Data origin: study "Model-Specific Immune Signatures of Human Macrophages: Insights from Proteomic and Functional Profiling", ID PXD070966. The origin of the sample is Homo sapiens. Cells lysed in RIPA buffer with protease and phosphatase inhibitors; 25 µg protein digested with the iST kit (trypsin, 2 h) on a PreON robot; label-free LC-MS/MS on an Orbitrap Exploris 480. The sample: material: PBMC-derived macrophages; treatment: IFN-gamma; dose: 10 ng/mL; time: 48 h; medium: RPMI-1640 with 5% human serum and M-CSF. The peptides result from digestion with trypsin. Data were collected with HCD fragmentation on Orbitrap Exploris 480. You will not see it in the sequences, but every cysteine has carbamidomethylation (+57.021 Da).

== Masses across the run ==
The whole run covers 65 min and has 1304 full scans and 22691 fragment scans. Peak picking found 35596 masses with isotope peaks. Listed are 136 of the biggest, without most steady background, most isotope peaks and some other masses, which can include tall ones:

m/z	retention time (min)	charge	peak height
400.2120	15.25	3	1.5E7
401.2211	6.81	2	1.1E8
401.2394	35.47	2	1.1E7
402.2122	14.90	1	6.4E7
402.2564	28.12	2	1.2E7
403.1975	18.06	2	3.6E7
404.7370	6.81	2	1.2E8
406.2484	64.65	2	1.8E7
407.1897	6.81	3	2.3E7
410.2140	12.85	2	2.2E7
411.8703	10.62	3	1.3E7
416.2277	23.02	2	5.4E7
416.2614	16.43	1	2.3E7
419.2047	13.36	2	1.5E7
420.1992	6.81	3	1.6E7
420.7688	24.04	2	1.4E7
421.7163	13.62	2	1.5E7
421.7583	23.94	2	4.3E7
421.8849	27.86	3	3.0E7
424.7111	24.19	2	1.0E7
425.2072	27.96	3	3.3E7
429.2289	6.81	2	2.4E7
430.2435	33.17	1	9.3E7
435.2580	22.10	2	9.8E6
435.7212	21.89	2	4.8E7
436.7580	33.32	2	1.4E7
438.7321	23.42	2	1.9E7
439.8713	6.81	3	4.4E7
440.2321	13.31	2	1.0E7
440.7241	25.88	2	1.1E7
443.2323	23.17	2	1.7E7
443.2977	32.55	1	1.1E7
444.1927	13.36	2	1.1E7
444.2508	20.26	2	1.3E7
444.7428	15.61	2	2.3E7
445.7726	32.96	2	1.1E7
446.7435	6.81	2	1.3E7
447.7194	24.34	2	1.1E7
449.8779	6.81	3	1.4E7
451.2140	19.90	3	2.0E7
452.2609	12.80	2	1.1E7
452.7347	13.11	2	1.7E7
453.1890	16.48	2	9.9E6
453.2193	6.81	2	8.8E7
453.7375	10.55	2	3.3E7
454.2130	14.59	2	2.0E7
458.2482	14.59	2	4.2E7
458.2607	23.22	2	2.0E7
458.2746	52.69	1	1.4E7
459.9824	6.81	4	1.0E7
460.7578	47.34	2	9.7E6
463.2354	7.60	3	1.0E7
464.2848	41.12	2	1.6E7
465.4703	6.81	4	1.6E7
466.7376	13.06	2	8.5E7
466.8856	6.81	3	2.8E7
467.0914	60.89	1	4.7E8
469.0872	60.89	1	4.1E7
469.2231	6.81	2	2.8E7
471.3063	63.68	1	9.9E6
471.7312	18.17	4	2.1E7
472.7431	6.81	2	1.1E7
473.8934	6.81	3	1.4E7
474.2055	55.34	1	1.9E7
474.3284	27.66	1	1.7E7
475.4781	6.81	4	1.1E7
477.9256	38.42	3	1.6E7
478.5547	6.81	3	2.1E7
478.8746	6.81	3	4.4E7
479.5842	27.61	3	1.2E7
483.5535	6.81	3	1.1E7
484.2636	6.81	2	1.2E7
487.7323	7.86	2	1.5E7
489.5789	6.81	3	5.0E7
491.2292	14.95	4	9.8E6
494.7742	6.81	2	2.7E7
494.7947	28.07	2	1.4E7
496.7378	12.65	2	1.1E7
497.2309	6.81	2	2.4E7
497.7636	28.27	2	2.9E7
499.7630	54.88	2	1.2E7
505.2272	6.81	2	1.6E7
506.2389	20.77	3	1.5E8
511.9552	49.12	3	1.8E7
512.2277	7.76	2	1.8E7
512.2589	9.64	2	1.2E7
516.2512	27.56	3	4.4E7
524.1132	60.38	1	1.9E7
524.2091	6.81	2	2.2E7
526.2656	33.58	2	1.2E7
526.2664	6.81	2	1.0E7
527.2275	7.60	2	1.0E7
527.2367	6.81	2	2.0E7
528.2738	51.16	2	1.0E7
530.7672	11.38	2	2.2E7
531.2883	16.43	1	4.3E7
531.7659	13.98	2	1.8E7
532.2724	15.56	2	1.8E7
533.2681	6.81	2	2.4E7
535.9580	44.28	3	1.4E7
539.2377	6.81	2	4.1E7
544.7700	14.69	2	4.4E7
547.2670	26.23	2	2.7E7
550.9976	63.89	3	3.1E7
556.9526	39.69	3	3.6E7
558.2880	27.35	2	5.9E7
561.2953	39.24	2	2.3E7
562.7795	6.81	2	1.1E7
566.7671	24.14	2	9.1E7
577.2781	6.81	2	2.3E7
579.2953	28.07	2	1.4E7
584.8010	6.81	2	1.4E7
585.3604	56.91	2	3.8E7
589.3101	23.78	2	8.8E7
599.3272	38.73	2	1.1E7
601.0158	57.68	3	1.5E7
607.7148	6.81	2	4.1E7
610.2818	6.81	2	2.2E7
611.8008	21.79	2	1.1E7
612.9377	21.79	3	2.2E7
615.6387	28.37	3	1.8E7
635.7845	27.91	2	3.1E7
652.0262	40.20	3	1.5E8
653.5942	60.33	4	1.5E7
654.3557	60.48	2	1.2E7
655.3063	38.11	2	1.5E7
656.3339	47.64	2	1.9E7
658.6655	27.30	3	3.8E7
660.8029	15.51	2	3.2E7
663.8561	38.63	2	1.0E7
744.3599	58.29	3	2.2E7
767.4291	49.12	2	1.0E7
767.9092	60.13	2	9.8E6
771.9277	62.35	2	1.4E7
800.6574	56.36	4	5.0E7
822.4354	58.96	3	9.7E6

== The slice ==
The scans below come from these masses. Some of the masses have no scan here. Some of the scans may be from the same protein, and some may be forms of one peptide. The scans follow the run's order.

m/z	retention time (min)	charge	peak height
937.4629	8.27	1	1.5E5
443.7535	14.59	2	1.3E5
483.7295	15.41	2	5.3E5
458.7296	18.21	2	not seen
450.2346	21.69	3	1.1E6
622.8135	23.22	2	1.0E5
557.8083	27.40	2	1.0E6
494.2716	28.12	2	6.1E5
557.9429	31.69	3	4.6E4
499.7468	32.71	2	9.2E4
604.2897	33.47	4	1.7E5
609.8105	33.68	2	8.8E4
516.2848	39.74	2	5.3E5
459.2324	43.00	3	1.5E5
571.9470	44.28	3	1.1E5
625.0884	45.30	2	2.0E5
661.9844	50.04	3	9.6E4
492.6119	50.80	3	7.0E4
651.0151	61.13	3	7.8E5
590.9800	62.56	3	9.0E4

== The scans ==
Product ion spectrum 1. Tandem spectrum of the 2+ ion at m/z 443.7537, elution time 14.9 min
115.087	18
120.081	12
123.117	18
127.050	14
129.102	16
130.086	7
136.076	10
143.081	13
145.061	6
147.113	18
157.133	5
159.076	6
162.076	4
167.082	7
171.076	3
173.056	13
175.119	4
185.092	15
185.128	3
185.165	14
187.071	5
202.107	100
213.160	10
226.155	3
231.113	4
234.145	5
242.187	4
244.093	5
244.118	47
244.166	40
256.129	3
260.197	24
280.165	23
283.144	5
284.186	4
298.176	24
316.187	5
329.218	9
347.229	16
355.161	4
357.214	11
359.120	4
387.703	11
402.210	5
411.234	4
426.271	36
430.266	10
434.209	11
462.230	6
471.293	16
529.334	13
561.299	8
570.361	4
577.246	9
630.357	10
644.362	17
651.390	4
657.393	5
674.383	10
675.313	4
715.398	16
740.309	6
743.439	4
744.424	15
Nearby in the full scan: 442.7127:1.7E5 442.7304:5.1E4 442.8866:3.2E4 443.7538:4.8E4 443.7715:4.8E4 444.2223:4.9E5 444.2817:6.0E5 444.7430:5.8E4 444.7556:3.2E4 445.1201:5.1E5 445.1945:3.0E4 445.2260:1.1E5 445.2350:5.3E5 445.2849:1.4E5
Assignments: 147.113: y1, 260.197: y2, 471.293: y4, 570.361: y5, 657.393: y6, 744.424: y7, 143.081: b2, 129.102: y1-H2O, 130.086: y1-NH3, 242.187: y2-H2O, 357.214: y3-NH3, 115.087: a2
Best candidate: AASSVPNLK
Assignment confidence: 0.99
Protein: Microtubule-associated protein 1S (MAP1S, Q66K74)
Probably mixed in: GDADVSVPK (2+), giving 173.056: b2, 244.093: b3, 244.166: y2, 359.120: b4, 430.266: y4, 529.334: y5, 644.362: y6, 715.398: y7

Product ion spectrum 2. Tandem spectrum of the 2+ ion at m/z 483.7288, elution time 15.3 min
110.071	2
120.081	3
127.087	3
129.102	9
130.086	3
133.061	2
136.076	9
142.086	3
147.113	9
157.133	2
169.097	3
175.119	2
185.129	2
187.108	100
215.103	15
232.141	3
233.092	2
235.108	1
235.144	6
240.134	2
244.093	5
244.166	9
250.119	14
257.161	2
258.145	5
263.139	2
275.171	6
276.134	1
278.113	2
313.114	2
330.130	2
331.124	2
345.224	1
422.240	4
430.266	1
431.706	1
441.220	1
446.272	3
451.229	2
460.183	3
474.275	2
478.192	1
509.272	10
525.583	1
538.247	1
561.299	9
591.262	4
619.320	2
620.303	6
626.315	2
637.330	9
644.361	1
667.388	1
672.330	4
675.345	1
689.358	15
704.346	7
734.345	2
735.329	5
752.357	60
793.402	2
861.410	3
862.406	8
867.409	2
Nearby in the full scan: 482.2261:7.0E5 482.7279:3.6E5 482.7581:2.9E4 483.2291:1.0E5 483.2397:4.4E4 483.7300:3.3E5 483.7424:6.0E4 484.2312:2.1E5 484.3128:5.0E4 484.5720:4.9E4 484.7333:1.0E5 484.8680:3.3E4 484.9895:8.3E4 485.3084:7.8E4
Assignments: 147.113: y1, 275.171: y2, 422.240: y3, 509.272: y4, 637.330: y5, 752.357: y6, 215.103: b2, 330.130: b3, 129.102: y1-H2O, 130.086: y1-NH3, 257.161: y2-H2O, 258.145: y2-NH3, 619.320: y5-H2O, 620.303: y5-NH3, 734.345: y6-H2O, 735.329: y6-NH3, 187.108: a2, 235.108: int SF, 244.093: int DQ, 276.134: int FQ, 313.114: int DQS-H2O, 331.124: int DQS, 478.192: int DQSF, 120.081: imm(F)
Best candidate: DVDQSFQK
Assignment confidence: 0.99
Protein: Guanylate-binding protein 5 (GBP5, Q96PP8)

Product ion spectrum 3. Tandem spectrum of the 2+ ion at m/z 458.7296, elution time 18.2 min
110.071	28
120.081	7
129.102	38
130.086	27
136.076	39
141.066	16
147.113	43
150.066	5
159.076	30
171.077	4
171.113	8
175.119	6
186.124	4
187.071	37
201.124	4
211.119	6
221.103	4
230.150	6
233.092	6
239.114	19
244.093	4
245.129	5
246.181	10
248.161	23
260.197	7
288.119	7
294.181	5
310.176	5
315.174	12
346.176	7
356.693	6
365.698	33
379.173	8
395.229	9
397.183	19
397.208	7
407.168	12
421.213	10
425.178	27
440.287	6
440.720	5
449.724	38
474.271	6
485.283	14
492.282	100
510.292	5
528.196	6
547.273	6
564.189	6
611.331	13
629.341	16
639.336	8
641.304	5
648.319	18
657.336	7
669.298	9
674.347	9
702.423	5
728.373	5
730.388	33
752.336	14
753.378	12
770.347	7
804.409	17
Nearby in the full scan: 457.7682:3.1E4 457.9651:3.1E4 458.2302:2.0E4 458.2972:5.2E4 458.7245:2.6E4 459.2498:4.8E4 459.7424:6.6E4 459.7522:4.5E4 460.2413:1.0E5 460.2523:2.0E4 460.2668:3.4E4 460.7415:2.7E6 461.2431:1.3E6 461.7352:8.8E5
Assignments: 147.113: y1, 248.161: y2, 395.229: y3, 492.282: y4, 629.341: y5, 315.174: y5++, 730.388: y6, 365.698: y6++, 187.071: b2, 288.119: b3, 425.178: b4, 669.298: b6, 770.347: b7, 129.102: y1-H2O, 130.086: y1-NH3, 230.150: y2-H2O, 474.271: y4-H2O, 611.331: y5-H2O, 356.693: y6-H2O++, 421.213: y7-H2O++, 407.168: b4-H2O, 752.336: b7-H2O, 159.076: a2, 397.183: a4, 641.304: a6, 449.724: prec-H2O++, 211.119: int TH-CO, 221.103: int TH-H2O, 239.114: int TH, 245.129: int PF, 346.176: int PFT, 110.071: imm(H), 120.081: imm(F)
Best candidate: GETHPFTK
Assignment confidence: 0.99
Protein: Leukotriene A-4 hydrolase (LTA4H, P09960)

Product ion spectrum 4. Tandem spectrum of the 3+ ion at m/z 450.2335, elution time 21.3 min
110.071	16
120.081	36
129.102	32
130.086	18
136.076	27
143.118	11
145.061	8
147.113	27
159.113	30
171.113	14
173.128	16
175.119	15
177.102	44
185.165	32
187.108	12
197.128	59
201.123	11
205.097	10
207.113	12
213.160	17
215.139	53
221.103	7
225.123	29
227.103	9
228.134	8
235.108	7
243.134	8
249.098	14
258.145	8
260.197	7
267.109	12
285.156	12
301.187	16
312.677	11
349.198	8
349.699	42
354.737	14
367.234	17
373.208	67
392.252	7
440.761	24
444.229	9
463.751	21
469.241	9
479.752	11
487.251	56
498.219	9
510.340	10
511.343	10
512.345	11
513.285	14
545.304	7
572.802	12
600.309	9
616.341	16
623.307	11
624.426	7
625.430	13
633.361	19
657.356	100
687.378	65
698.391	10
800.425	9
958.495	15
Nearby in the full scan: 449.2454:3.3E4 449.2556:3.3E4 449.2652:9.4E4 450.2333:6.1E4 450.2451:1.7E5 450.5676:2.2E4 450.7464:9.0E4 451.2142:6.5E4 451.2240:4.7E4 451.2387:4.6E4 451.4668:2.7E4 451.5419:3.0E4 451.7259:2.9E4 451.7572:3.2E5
Assignments: 147.113: y1, 600.309: y5, 800.425: y7, 444.229: y8++, 958.495: y9, 479.752: y9++, 572.802: y11++, 205.097: b2, 129.102: y1-H2O, 130.086: y1-NH3, 177.102: a2, 110.071: imm(H), 120.081: imm(F)
Best candidate: GFSVASTVQSHTK
Assignment confidence: 0.98
Protein: Guanylate-binding protein 5 (GBP5, Q96PP8)

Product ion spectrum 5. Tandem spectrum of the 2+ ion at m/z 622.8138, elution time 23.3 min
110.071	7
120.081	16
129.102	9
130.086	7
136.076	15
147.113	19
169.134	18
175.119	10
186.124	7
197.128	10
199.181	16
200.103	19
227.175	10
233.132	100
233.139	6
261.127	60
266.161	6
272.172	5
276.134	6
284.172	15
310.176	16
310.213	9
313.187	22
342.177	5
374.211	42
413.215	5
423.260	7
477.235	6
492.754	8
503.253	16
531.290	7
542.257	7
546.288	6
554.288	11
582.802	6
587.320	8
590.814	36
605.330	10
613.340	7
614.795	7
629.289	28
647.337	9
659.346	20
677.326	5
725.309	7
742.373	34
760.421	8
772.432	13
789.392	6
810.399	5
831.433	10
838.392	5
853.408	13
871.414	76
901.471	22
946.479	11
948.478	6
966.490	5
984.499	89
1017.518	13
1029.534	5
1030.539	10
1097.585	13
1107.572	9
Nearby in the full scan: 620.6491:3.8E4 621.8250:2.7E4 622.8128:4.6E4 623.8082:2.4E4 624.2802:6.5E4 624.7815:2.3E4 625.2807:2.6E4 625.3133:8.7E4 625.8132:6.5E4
Assignments: 147.113: y1, 284.172: y2, 413.215: y3, 542.257: y4, 629.289: y5, 742.373: y6, 871.414: y7, 984.499: y8, 492.754: y8++, 1097.585: y9, 261.127: b2, 374.211: b3, 503.253: b4, 129.102: y1-H2O, 130.086: y1-NH3, 266.161: y2-H2O, 853.408: y7-H2O, 966.490: y8-H2O, 197.128: b2-CH4SO, 310.213: b3-CH4SO, 233.132: a2, 590.814: prec-CH4SO++, 199.181: int LL-CO, 227.175: int LL, 110.071: imm(H)
Best candidate: M[+15.9949]LLELSEEHK
Assignment confidence: 0.99
Protein: COMM domain-containing protein 2 (COMMD2, Q86X83)

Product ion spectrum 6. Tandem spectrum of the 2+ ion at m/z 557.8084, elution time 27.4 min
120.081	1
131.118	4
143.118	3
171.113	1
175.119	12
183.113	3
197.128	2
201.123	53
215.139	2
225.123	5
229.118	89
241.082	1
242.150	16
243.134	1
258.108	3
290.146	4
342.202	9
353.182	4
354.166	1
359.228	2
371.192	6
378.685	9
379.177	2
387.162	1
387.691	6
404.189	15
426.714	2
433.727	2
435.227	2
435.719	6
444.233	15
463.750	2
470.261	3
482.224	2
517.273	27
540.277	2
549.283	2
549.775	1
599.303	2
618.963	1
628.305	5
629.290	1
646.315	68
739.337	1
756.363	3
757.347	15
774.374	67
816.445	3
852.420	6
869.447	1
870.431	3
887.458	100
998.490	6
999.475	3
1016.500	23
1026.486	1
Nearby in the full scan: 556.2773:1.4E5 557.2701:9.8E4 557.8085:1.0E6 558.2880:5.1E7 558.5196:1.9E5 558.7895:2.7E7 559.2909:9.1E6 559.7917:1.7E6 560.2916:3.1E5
Assignments: 816.445: y7, 171.113: b2, 628.305: b6, 463.750: y8-H2O++, 353.182: b4-NH3, 482.224: b5-NH3, 143.118: a2
Best candidate: GIQAEEVLQK
Assignment confidence: 0.60
Protein: Guanylate-binding protein 5 (GBP5, Q96PP8), if the peptide is right
Probably mixed in: VELQELNDR (2+), giving 175.119: y1, 229.118: b2, 290.146: y2, 342.202: b3, 404.189: y3, 470.261: b4, 517.273: y4, 599.303: b5, 646.315: y5, 774.374: y6, 887.458: y7, 1016.500: y8

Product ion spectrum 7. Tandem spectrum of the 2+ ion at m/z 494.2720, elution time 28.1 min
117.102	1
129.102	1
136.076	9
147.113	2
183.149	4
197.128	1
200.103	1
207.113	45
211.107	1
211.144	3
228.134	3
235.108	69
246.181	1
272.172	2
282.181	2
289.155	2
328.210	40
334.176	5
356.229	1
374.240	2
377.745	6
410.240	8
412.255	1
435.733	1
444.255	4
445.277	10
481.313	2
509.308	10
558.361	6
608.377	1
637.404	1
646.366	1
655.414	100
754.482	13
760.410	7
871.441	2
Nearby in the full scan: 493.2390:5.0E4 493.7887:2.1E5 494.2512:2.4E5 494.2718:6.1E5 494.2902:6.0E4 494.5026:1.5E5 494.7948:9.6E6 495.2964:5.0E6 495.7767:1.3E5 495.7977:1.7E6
Assignments: 272.172: y2, 646.366: y5, 760.410: y6, 228.134: b2, 871.441: y7-NH3, 211.107: b2-NH3
Best candidate: VQNFNLPR
Assignment confidence: 0.90
Protein: Guanylate-binding protein 5 (GBP5, Q96PP8)
Probably mixed in: AYVPIAQVK (2+), giving 147.113: y1, 235.108: b2, 246.181: y2, 334.176: b3, 374.240: y3, 445.277: y4, 558.361: y5, 655.414: y6, 754.482: y7

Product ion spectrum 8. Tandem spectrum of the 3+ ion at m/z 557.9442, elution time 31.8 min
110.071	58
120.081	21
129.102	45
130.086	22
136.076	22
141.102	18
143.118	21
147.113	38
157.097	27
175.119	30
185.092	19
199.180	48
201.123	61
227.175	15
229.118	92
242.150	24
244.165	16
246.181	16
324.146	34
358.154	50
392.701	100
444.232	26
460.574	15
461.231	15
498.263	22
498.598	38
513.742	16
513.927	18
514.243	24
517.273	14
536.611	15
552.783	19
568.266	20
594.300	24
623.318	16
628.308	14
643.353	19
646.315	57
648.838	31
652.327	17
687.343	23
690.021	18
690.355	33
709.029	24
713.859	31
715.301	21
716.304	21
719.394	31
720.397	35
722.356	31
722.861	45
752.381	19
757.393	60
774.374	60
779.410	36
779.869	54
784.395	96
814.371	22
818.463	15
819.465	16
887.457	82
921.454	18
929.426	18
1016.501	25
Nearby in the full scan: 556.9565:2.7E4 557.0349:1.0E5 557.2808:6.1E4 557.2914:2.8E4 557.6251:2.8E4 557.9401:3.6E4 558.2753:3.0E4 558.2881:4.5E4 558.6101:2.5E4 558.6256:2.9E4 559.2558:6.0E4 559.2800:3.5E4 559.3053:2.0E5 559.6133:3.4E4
Assignments: 175.119: y1, 687.343: y7, 784.395: y8, 392.701: y8++, 921.454: y9, 461.231: y9++, 648.838: y12++, 722.356: y13++, 779.869: y14++, 229.118: b2, 690.355: y13-CH4SO++, 201.123: a2, 536.611: prec-CH4SO+++, 110.071: imm(H), 136.076: imm(Y), 722.861: y13++ 13C
Best candidate: LDM[+15.9949]YVLHPPSAGAER
Assignment confidence: 0.99
Protein: Microtubule-associated protein 1S (MAP1S, Q66K74)
Probably mixed in: HWPFM[+15.9949]VVNDAGRPK (3+), giving 147.113: y1, 244.165: y2, 324.146: b2, 568.266: b4, 643.353: y6, 715.301: b5, 757.393: y7, 814.371: b6

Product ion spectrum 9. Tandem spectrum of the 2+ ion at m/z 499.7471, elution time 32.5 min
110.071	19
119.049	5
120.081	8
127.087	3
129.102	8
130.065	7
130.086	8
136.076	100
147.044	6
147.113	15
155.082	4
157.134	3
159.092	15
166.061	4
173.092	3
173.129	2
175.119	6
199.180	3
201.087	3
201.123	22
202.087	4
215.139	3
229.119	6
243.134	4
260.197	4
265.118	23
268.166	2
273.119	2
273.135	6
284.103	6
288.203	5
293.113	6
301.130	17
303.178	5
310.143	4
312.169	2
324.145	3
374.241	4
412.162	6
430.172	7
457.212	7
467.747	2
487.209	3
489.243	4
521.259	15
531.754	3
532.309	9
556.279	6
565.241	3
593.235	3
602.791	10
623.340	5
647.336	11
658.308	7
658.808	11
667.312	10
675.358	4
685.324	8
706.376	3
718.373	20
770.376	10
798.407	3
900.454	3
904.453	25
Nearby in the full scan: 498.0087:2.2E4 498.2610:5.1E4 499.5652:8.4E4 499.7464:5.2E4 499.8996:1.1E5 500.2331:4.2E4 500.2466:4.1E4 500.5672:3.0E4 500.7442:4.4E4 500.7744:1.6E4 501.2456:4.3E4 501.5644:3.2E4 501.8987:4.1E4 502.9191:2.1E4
Assignments: 147.113: y1, 310.143: y2, 457.212: y3, 556.279: y4, 685.324: y5, 798.407: y6, 201.087: b2, 129.102: y1-H2O, 130.086: y1-NH3, 293.113: y2-NH3, 667.312: y5-H2O, 173.092: a2, 120.081: imm(F)
Best candidate: EAIEVFM[+31.9898]K
Assignment confidence: 0.40
Protein: Guanylate-binding protein 5 (GBP5, Q96PP8) (or a close relative), if the peptide is right

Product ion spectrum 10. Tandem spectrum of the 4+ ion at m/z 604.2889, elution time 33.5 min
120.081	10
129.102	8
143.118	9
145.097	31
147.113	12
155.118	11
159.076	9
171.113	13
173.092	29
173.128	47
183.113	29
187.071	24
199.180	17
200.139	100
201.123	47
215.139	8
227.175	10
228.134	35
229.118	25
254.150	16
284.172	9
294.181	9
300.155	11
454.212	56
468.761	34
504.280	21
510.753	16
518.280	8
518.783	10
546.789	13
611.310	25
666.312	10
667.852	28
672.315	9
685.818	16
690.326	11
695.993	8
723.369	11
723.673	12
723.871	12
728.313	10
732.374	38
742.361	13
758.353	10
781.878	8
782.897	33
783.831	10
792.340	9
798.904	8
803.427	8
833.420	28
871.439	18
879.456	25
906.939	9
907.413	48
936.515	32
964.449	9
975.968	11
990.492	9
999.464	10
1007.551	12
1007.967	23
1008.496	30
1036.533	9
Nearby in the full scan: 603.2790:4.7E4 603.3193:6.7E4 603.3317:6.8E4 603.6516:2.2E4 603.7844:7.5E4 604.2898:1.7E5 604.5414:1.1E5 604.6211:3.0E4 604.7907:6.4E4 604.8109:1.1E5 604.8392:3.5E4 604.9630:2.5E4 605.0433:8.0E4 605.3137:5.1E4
Assignments: 147.113: y1, 284.172: y2, 803.427: y6, 546.789: y9++, 611.310: y10++, 667.852: y11++, 732.374: y12++, 782.897: y13++, 833.420: y14++, 906.939: y15++, 964.449: y16++, 1007.967: y17++, 672.315: y17+++, 695.993: y18+++, 228.134: b2, 129.102: y1-H2O, 723.369: y12-H2O++, 975.968: y17-CH4SO++, 999.464: y17-NH3++, 200.139: a2, 120.081: imm(F), 723.871: y12-H2O++ 13C
Best candidate: NLTASDM[+15.9949]TTELEAFAHRPEHK
Assignment confidence: 0.99
Protein: Caspase-1 (CASP1, P29466)

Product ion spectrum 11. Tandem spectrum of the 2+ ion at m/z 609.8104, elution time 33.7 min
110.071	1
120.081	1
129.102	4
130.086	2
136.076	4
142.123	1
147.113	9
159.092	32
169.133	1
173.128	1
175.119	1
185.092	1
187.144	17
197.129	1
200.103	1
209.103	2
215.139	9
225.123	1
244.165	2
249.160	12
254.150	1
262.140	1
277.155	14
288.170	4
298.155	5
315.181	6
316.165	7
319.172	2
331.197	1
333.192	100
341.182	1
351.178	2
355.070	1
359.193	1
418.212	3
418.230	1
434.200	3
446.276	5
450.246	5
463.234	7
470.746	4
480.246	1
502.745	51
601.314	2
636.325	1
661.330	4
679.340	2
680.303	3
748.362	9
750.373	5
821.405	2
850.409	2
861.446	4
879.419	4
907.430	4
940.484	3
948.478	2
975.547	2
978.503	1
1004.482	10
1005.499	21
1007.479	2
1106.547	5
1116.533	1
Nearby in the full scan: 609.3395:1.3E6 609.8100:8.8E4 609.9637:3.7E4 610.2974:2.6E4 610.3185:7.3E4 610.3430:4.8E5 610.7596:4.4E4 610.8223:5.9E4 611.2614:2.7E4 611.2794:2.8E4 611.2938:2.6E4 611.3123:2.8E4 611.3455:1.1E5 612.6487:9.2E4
Assignments: 175.119: y1, 319.172: y3, 434.200: y4, 680.303: y6, 850.409: y8, 907.430: y9, 1004.482: y10, 502.745: y10++, 215.139: b2, 940.484: y10-CH4SO, 470.746: y10-CH4SO++, 197.129: b2-H2O, 187.144: a2
Best candidate: TLPGGIM[+15.9949]VN[+0.9840]GSR
Assignment confidence: 0.99
Protein: Guanylate-binding protein 5 (GBP5, Q96PP8)

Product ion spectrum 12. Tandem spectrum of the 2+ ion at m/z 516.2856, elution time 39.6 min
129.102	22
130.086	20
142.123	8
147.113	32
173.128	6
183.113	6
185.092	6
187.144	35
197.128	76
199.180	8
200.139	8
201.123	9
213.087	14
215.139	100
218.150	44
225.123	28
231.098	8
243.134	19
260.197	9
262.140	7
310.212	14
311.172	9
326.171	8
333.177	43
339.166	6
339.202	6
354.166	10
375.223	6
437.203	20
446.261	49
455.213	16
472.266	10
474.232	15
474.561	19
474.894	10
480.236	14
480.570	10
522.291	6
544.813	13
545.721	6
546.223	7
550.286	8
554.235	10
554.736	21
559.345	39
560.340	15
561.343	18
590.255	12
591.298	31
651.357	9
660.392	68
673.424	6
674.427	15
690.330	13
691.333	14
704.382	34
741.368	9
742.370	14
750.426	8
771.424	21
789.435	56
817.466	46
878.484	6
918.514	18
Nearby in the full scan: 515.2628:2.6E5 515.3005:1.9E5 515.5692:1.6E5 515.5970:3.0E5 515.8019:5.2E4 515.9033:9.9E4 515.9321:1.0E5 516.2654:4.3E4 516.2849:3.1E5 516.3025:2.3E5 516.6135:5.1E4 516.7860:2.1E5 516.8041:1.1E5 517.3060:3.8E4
Assignments: 147.113: y1, 218.150: y2, 333.177: y3, 446.261: y4, 559.345: y5, 660.392: y6, 789.435: y7, 243.134: b2, 129.102: y1-H2O, 130.086: y1-NH3, 200.139: y2-H2O, 201.123: y2-NH3, 771.424: y7-H2O, 225.123: b2-H2O, 354.166: b3-H2O, 455.213: b4-H2O, 215.139: a2, 213.087: int ET-H2O, 231.098: int ET
Best candidate: ELETLLDAK
Assignment confidence: 0.99
Protein: Guanylate-binding protein 5 (GBP5, Q96PP8)
Probably mixed in: LTLISEDIK (2+), giving 260.197: y2, 375.223: y3, 591.298: y5, 704.382: y6, 817.466: y7, 918.514: y8

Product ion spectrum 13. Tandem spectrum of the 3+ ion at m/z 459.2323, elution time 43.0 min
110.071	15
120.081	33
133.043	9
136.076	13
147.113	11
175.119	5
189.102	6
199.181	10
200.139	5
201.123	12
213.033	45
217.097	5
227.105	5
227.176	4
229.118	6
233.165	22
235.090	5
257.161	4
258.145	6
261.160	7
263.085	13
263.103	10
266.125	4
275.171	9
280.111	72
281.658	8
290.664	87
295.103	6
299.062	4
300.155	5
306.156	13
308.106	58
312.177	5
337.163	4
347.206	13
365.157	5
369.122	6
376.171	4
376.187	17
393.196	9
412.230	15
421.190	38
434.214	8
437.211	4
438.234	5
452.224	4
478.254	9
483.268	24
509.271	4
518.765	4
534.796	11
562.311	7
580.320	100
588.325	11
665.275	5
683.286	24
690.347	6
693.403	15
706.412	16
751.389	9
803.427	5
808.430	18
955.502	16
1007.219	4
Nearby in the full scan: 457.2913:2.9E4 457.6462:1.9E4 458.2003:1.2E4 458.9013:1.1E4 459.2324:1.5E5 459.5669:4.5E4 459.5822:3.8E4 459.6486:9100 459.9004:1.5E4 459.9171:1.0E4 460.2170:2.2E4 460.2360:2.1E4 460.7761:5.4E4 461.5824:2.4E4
Assignments: 147.113: y1, 275.171: y2, 412.230: y3, 483.268: y4, 580.320: y5, 290.664: y5++, 693.403: y6, 347.206: y6++, 808.430: y7, 955.502: y8, 478.254: y8++, 534.796: y9++, 308.106: b2, 421.190: b3, 683.286: b5, 257.161: y2-H2O, 258.145: y2-NH3, 665.275: b5-H2O, 133.043: a1, 280.111: a2, 393.196: a3, 201.123: int DL-CO, 229.118: int DL, 233.165: int FI-CO, 261.160: int FI, 263.103: int FD, 266.125: int HQ, 306.156: int PAH, 337.163: int AHQ, 376.187: int IFD, 434.214: int PAHQ, 110.071: imm(H), 120.081: imm(F)
Best candidate: CFIFDLPAHQK
Assignment confidence: 0.99
Protein: Guanylate-binding protein 5 (GBP5, Q96PP8)

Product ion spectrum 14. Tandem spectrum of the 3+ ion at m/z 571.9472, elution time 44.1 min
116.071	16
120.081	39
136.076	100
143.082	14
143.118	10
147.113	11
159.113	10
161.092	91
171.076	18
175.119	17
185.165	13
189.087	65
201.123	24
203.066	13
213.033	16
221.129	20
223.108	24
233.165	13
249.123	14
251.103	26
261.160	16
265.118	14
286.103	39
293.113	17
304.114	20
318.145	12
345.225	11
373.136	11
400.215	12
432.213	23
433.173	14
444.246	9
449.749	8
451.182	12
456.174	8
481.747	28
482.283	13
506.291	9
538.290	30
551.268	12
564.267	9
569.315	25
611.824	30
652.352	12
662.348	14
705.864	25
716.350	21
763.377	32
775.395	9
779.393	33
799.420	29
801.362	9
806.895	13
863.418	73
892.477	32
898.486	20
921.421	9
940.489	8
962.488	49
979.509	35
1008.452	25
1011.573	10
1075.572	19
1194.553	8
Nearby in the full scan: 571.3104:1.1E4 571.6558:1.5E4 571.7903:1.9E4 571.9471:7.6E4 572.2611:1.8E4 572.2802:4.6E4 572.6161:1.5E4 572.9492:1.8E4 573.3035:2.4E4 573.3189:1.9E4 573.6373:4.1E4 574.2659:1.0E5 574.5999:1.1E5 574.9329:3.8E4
Assignments: 175.119: y1, 345.225: y3, 482.283: y4, 569.315: y5, 716.350: y6, 863.418: y7, 432.213: y7++, 962.488: y8, 481.747: y8++, 1075.572: y9, 538.290: y9++, 611.824: y10++, 662.348: y11++, 705.864: y12++, 763.377: y13++, 806.895: y14++, 189.087: b2, 304.114: b3, 652.352: y6-CH4SO, 799.420: y7-CH4SO, 400.215: y7-CH4SO++, 898.486: y8-CH4SO, 449.749: y8-CH4SO++, 1011.573: y9-CH4SO, 506.291: y9-CH4SO++, 171.076: b2-H2O, 286.103: b3-H2O, 373.136: b4-H2O, 161.092: a2, 203.066: int SD, 221.129: int TF-CO, 233.165: int FL-CO, 249.123: int TF, 261.160: int FL, 451.182: int DSTF, 120.081: imm(F)
Best candidate: TSDSTFLVFM[+15.9949]SHGIR
Assignment confidence: 0.99
Protein: Caspase-1 (CASP1, P29466)

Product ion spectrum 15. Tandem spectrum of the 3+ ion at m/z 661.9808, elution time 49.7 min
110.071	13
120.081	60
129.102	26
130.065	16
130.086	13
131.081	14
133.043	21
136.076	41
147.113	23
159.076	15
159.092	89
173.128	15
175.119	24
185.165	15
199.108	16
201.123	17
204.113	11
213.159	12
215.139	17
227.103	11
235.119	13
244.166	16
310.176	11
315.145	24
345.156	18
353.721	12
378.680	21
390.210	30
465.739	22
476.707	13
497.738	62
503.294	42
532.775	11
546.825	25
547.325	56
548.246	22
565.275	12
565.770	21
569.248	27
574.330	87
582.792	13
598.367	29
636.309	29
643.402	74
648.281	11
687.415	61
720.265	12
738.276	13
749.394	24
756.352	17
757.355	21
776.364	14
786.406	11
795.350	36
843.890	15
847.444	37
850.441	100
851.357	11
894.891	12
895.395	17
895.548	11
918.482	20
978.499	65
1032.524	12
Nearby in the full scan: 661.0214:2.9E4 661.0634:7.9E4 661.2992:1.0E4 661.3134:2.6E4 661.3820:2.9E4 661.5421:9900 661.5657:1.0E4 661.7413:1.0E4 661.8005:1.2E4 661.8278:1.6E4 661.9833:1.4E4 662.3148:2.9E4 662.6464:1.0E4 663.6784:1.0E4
Assignments: 175.119: y1, 390.210: y3, 503.294: y4, 574.330: y5, 687.415: y6, 847.444: y7, 918.482: y8, 1032.524: y9, 738.276: b6, 851.357: b7, 720.265: b6-H2O, 345.156: int ACI, 133.043: imm(C(cam)), 136.076: imm(Y)
Best candidate: PNYDM[+15.9949]TLTNACIALSQR
Assignment confidence: 0.90
Competing matches: P[+15.9949]NYDMTLTNACIALSQR (0.10)
Protein: Leukotriene A-4 hydrolase (LTA4H, P09960)

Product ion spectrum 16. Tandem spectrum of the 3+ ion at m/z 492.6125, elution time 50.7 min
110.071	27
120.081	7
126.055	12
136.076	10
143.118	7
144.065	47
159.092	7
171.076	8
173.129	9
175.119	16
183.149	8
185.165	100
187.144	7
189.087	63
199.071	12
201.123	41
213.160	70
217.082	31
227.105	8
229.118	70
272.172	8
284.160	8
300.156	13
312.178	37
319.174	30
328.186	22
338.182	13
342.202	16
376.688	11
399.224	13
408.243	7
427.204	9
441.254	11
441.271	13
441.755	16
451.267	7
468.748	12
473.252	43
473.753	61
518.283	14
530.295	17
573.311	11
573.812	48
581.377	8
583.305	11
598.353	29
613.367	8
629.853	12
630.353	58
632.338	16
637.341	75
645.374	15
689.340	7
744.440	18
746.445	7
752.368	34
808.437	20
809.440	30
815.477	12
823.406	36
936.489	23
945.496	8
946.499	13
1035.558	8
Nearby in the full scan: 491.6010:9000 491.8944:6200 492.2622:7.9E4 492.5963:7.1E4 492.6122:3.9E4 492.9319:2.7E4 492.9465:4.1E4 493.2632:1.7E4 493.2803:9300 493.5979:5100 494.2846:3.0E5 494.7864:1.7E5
Assignments: 175.119: y1, 312.178: y2, 427.204: y3, 637.341: y5, 319.174: y5++, 752.368: y6, 376.688: y6++, 823.406: y7, 936.489: y8, 468.748: y8++, 1035.558: y9, 518.283: y9++, 632.338: y11++, 213.160: b2, 441.271: b4, 185.165: a2, 300.156: int LAD, 328.186: int VEV, 342.202: int LVE, 399.224: int VLAD, 110.071: imm(H)
Best candidate: VLVEVLADPLDHR
Assignment confidence: 0.99
Protein: Triggering receptor expressed on myeloid cells 2 (TREM2, Q9NZC2)

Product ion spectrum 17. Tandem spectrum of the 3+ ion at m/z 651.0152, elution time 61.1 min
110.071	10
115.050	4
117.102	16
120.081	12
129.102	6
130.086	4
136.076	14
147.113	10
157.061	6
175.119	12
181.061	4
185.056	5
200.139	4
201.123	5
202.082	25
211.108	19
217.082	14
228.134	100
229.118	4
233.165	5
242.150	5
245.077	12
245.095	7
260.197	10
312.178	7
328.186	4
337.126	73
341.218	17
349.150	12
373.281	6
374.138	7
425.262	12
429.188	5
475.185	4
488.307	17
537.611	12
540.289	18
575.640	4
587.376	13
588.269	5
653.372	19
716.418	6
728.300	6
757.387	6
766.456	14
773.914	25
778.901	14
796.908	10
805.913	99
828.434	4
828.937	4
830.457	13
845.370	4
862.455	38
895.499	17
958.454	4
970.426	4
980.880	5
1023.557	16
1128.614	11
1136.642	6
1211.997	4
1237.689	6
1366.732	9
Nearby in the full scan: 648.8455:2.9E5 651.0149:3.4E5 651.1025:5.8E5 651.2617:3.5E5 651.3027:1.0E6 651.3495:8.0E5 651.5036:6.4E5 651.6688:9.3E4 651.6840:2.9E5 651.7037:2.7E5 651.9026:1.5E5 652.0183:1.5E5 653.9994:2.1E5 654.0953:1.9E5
Assignments: 175.119: y1, 312.178: y2, 425.262: y3, 540.289: y4, 653.372: y5, 766.456: y6, 895.499: y7, 1023.557: y8, 1136.642: y9, 1237.689: y10, 1366.732: y11, 757.387: y12++, 805.913: y13++, 537.611: y13+++, 862.455: y14++, 228.134: b2, 341.218: b3, 773.914: y13-CH4SO++, 796.908: y13-H2O++, 830.457: y14-CH4SO++, 211.108: b2-NH3, 200.139: a2, 201.123: int LD-CO, 229.118: int LD, 242.150: int QL, 245.095: int PM[+15.9949], 374.138: int PM[+15.9949]E, 475.185: int PM[+15.9949]ET, 588.269: int PM[+15.9949]ETL, 110.071: imm(H)
Best candidate: VQLPM[+15.9949]ETLQELLDLHR
Assignment confidence: 0.99
Protein: Guanylate-binding protein 5 (GBP5, Q96PP8)

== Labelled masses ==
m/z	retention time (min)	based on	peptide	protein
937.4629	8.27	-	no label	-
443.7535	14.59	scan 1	AASSVPNLK	MAP1S
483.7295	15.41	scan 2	DVDQSFQK	GBP5
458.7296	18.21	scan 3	GETHPFTK	LTA4H
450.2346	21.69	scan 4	GFSVASTVQSHTK	GBP5
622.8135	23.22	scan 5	M[+15.9949]LLELSEEHK	COMMD2
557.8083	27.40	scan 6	GIQAEEVLQK (uncertain)	GBP5, if the peptide is right
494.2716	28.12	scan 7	VQNFNLPR	GBP5
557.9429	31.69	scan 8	LDM[+15.9949]YVLHPPSAGAER	MAP1S
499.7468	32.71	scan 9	EAIEVFM[+31.9898]K (only a guess)	GBP5 (or a close relative), if the peptide is right
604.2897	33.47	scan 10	NLTASDM[+15.9949]TTELEAFAHRPEHK	CASP1
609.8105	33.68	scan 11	TLPGGIM[+15.9949]VN[+0.9840]GSR	GBP5
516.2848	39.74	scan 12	ELETLLDAK	GBP5
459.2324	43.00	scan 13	CFIFDLPAHQK	GBP5
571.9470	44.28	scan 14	TSDSTFLVFM[+15.9949]SHGIR	CASP1
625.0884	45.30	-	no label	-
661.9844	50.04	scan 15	PNYDM[+15.9949]TLTNACIALSQR (site uncertain)	LTA4H
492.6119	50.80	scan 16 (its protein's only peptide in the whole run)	VLVEVLADPLDHR	TREM2 (rests on one peptide)
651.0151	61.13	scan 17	VQLPM[+15.9949]ETLQELLDLHR	GBP5
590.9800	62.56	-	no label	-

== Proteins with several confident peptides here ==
- Scans 1 and 8: 2 peptides of Microtubule-associated protein 1S (MAP1S, Q66K74). These scans cover residues 393-407 and 544-552 of its 1059 residues.
- Scans 2, 4, 7, 11, 12, 13 and 17: 7 peptides of Guanylate-binding protein 5 (GBP5, Q96PP8). These scans cover residues 64-76, 214-221, 233-243, 279-290, 341-356 and 373-389 of its 586 residues. Scans 6 and 9 may belong here too.
- Scans 3 and 15: 2 peptides of Leukotriene A-4 hydrolase (LTA4H, P09960). These scans cover residues 358-365 and 459-475 of its 611 residues.
- Scans 10 and 14: 2 peptides of Caspase-1 (CASP1, P29466). These scans cover residues 205-240 of its 404 residues.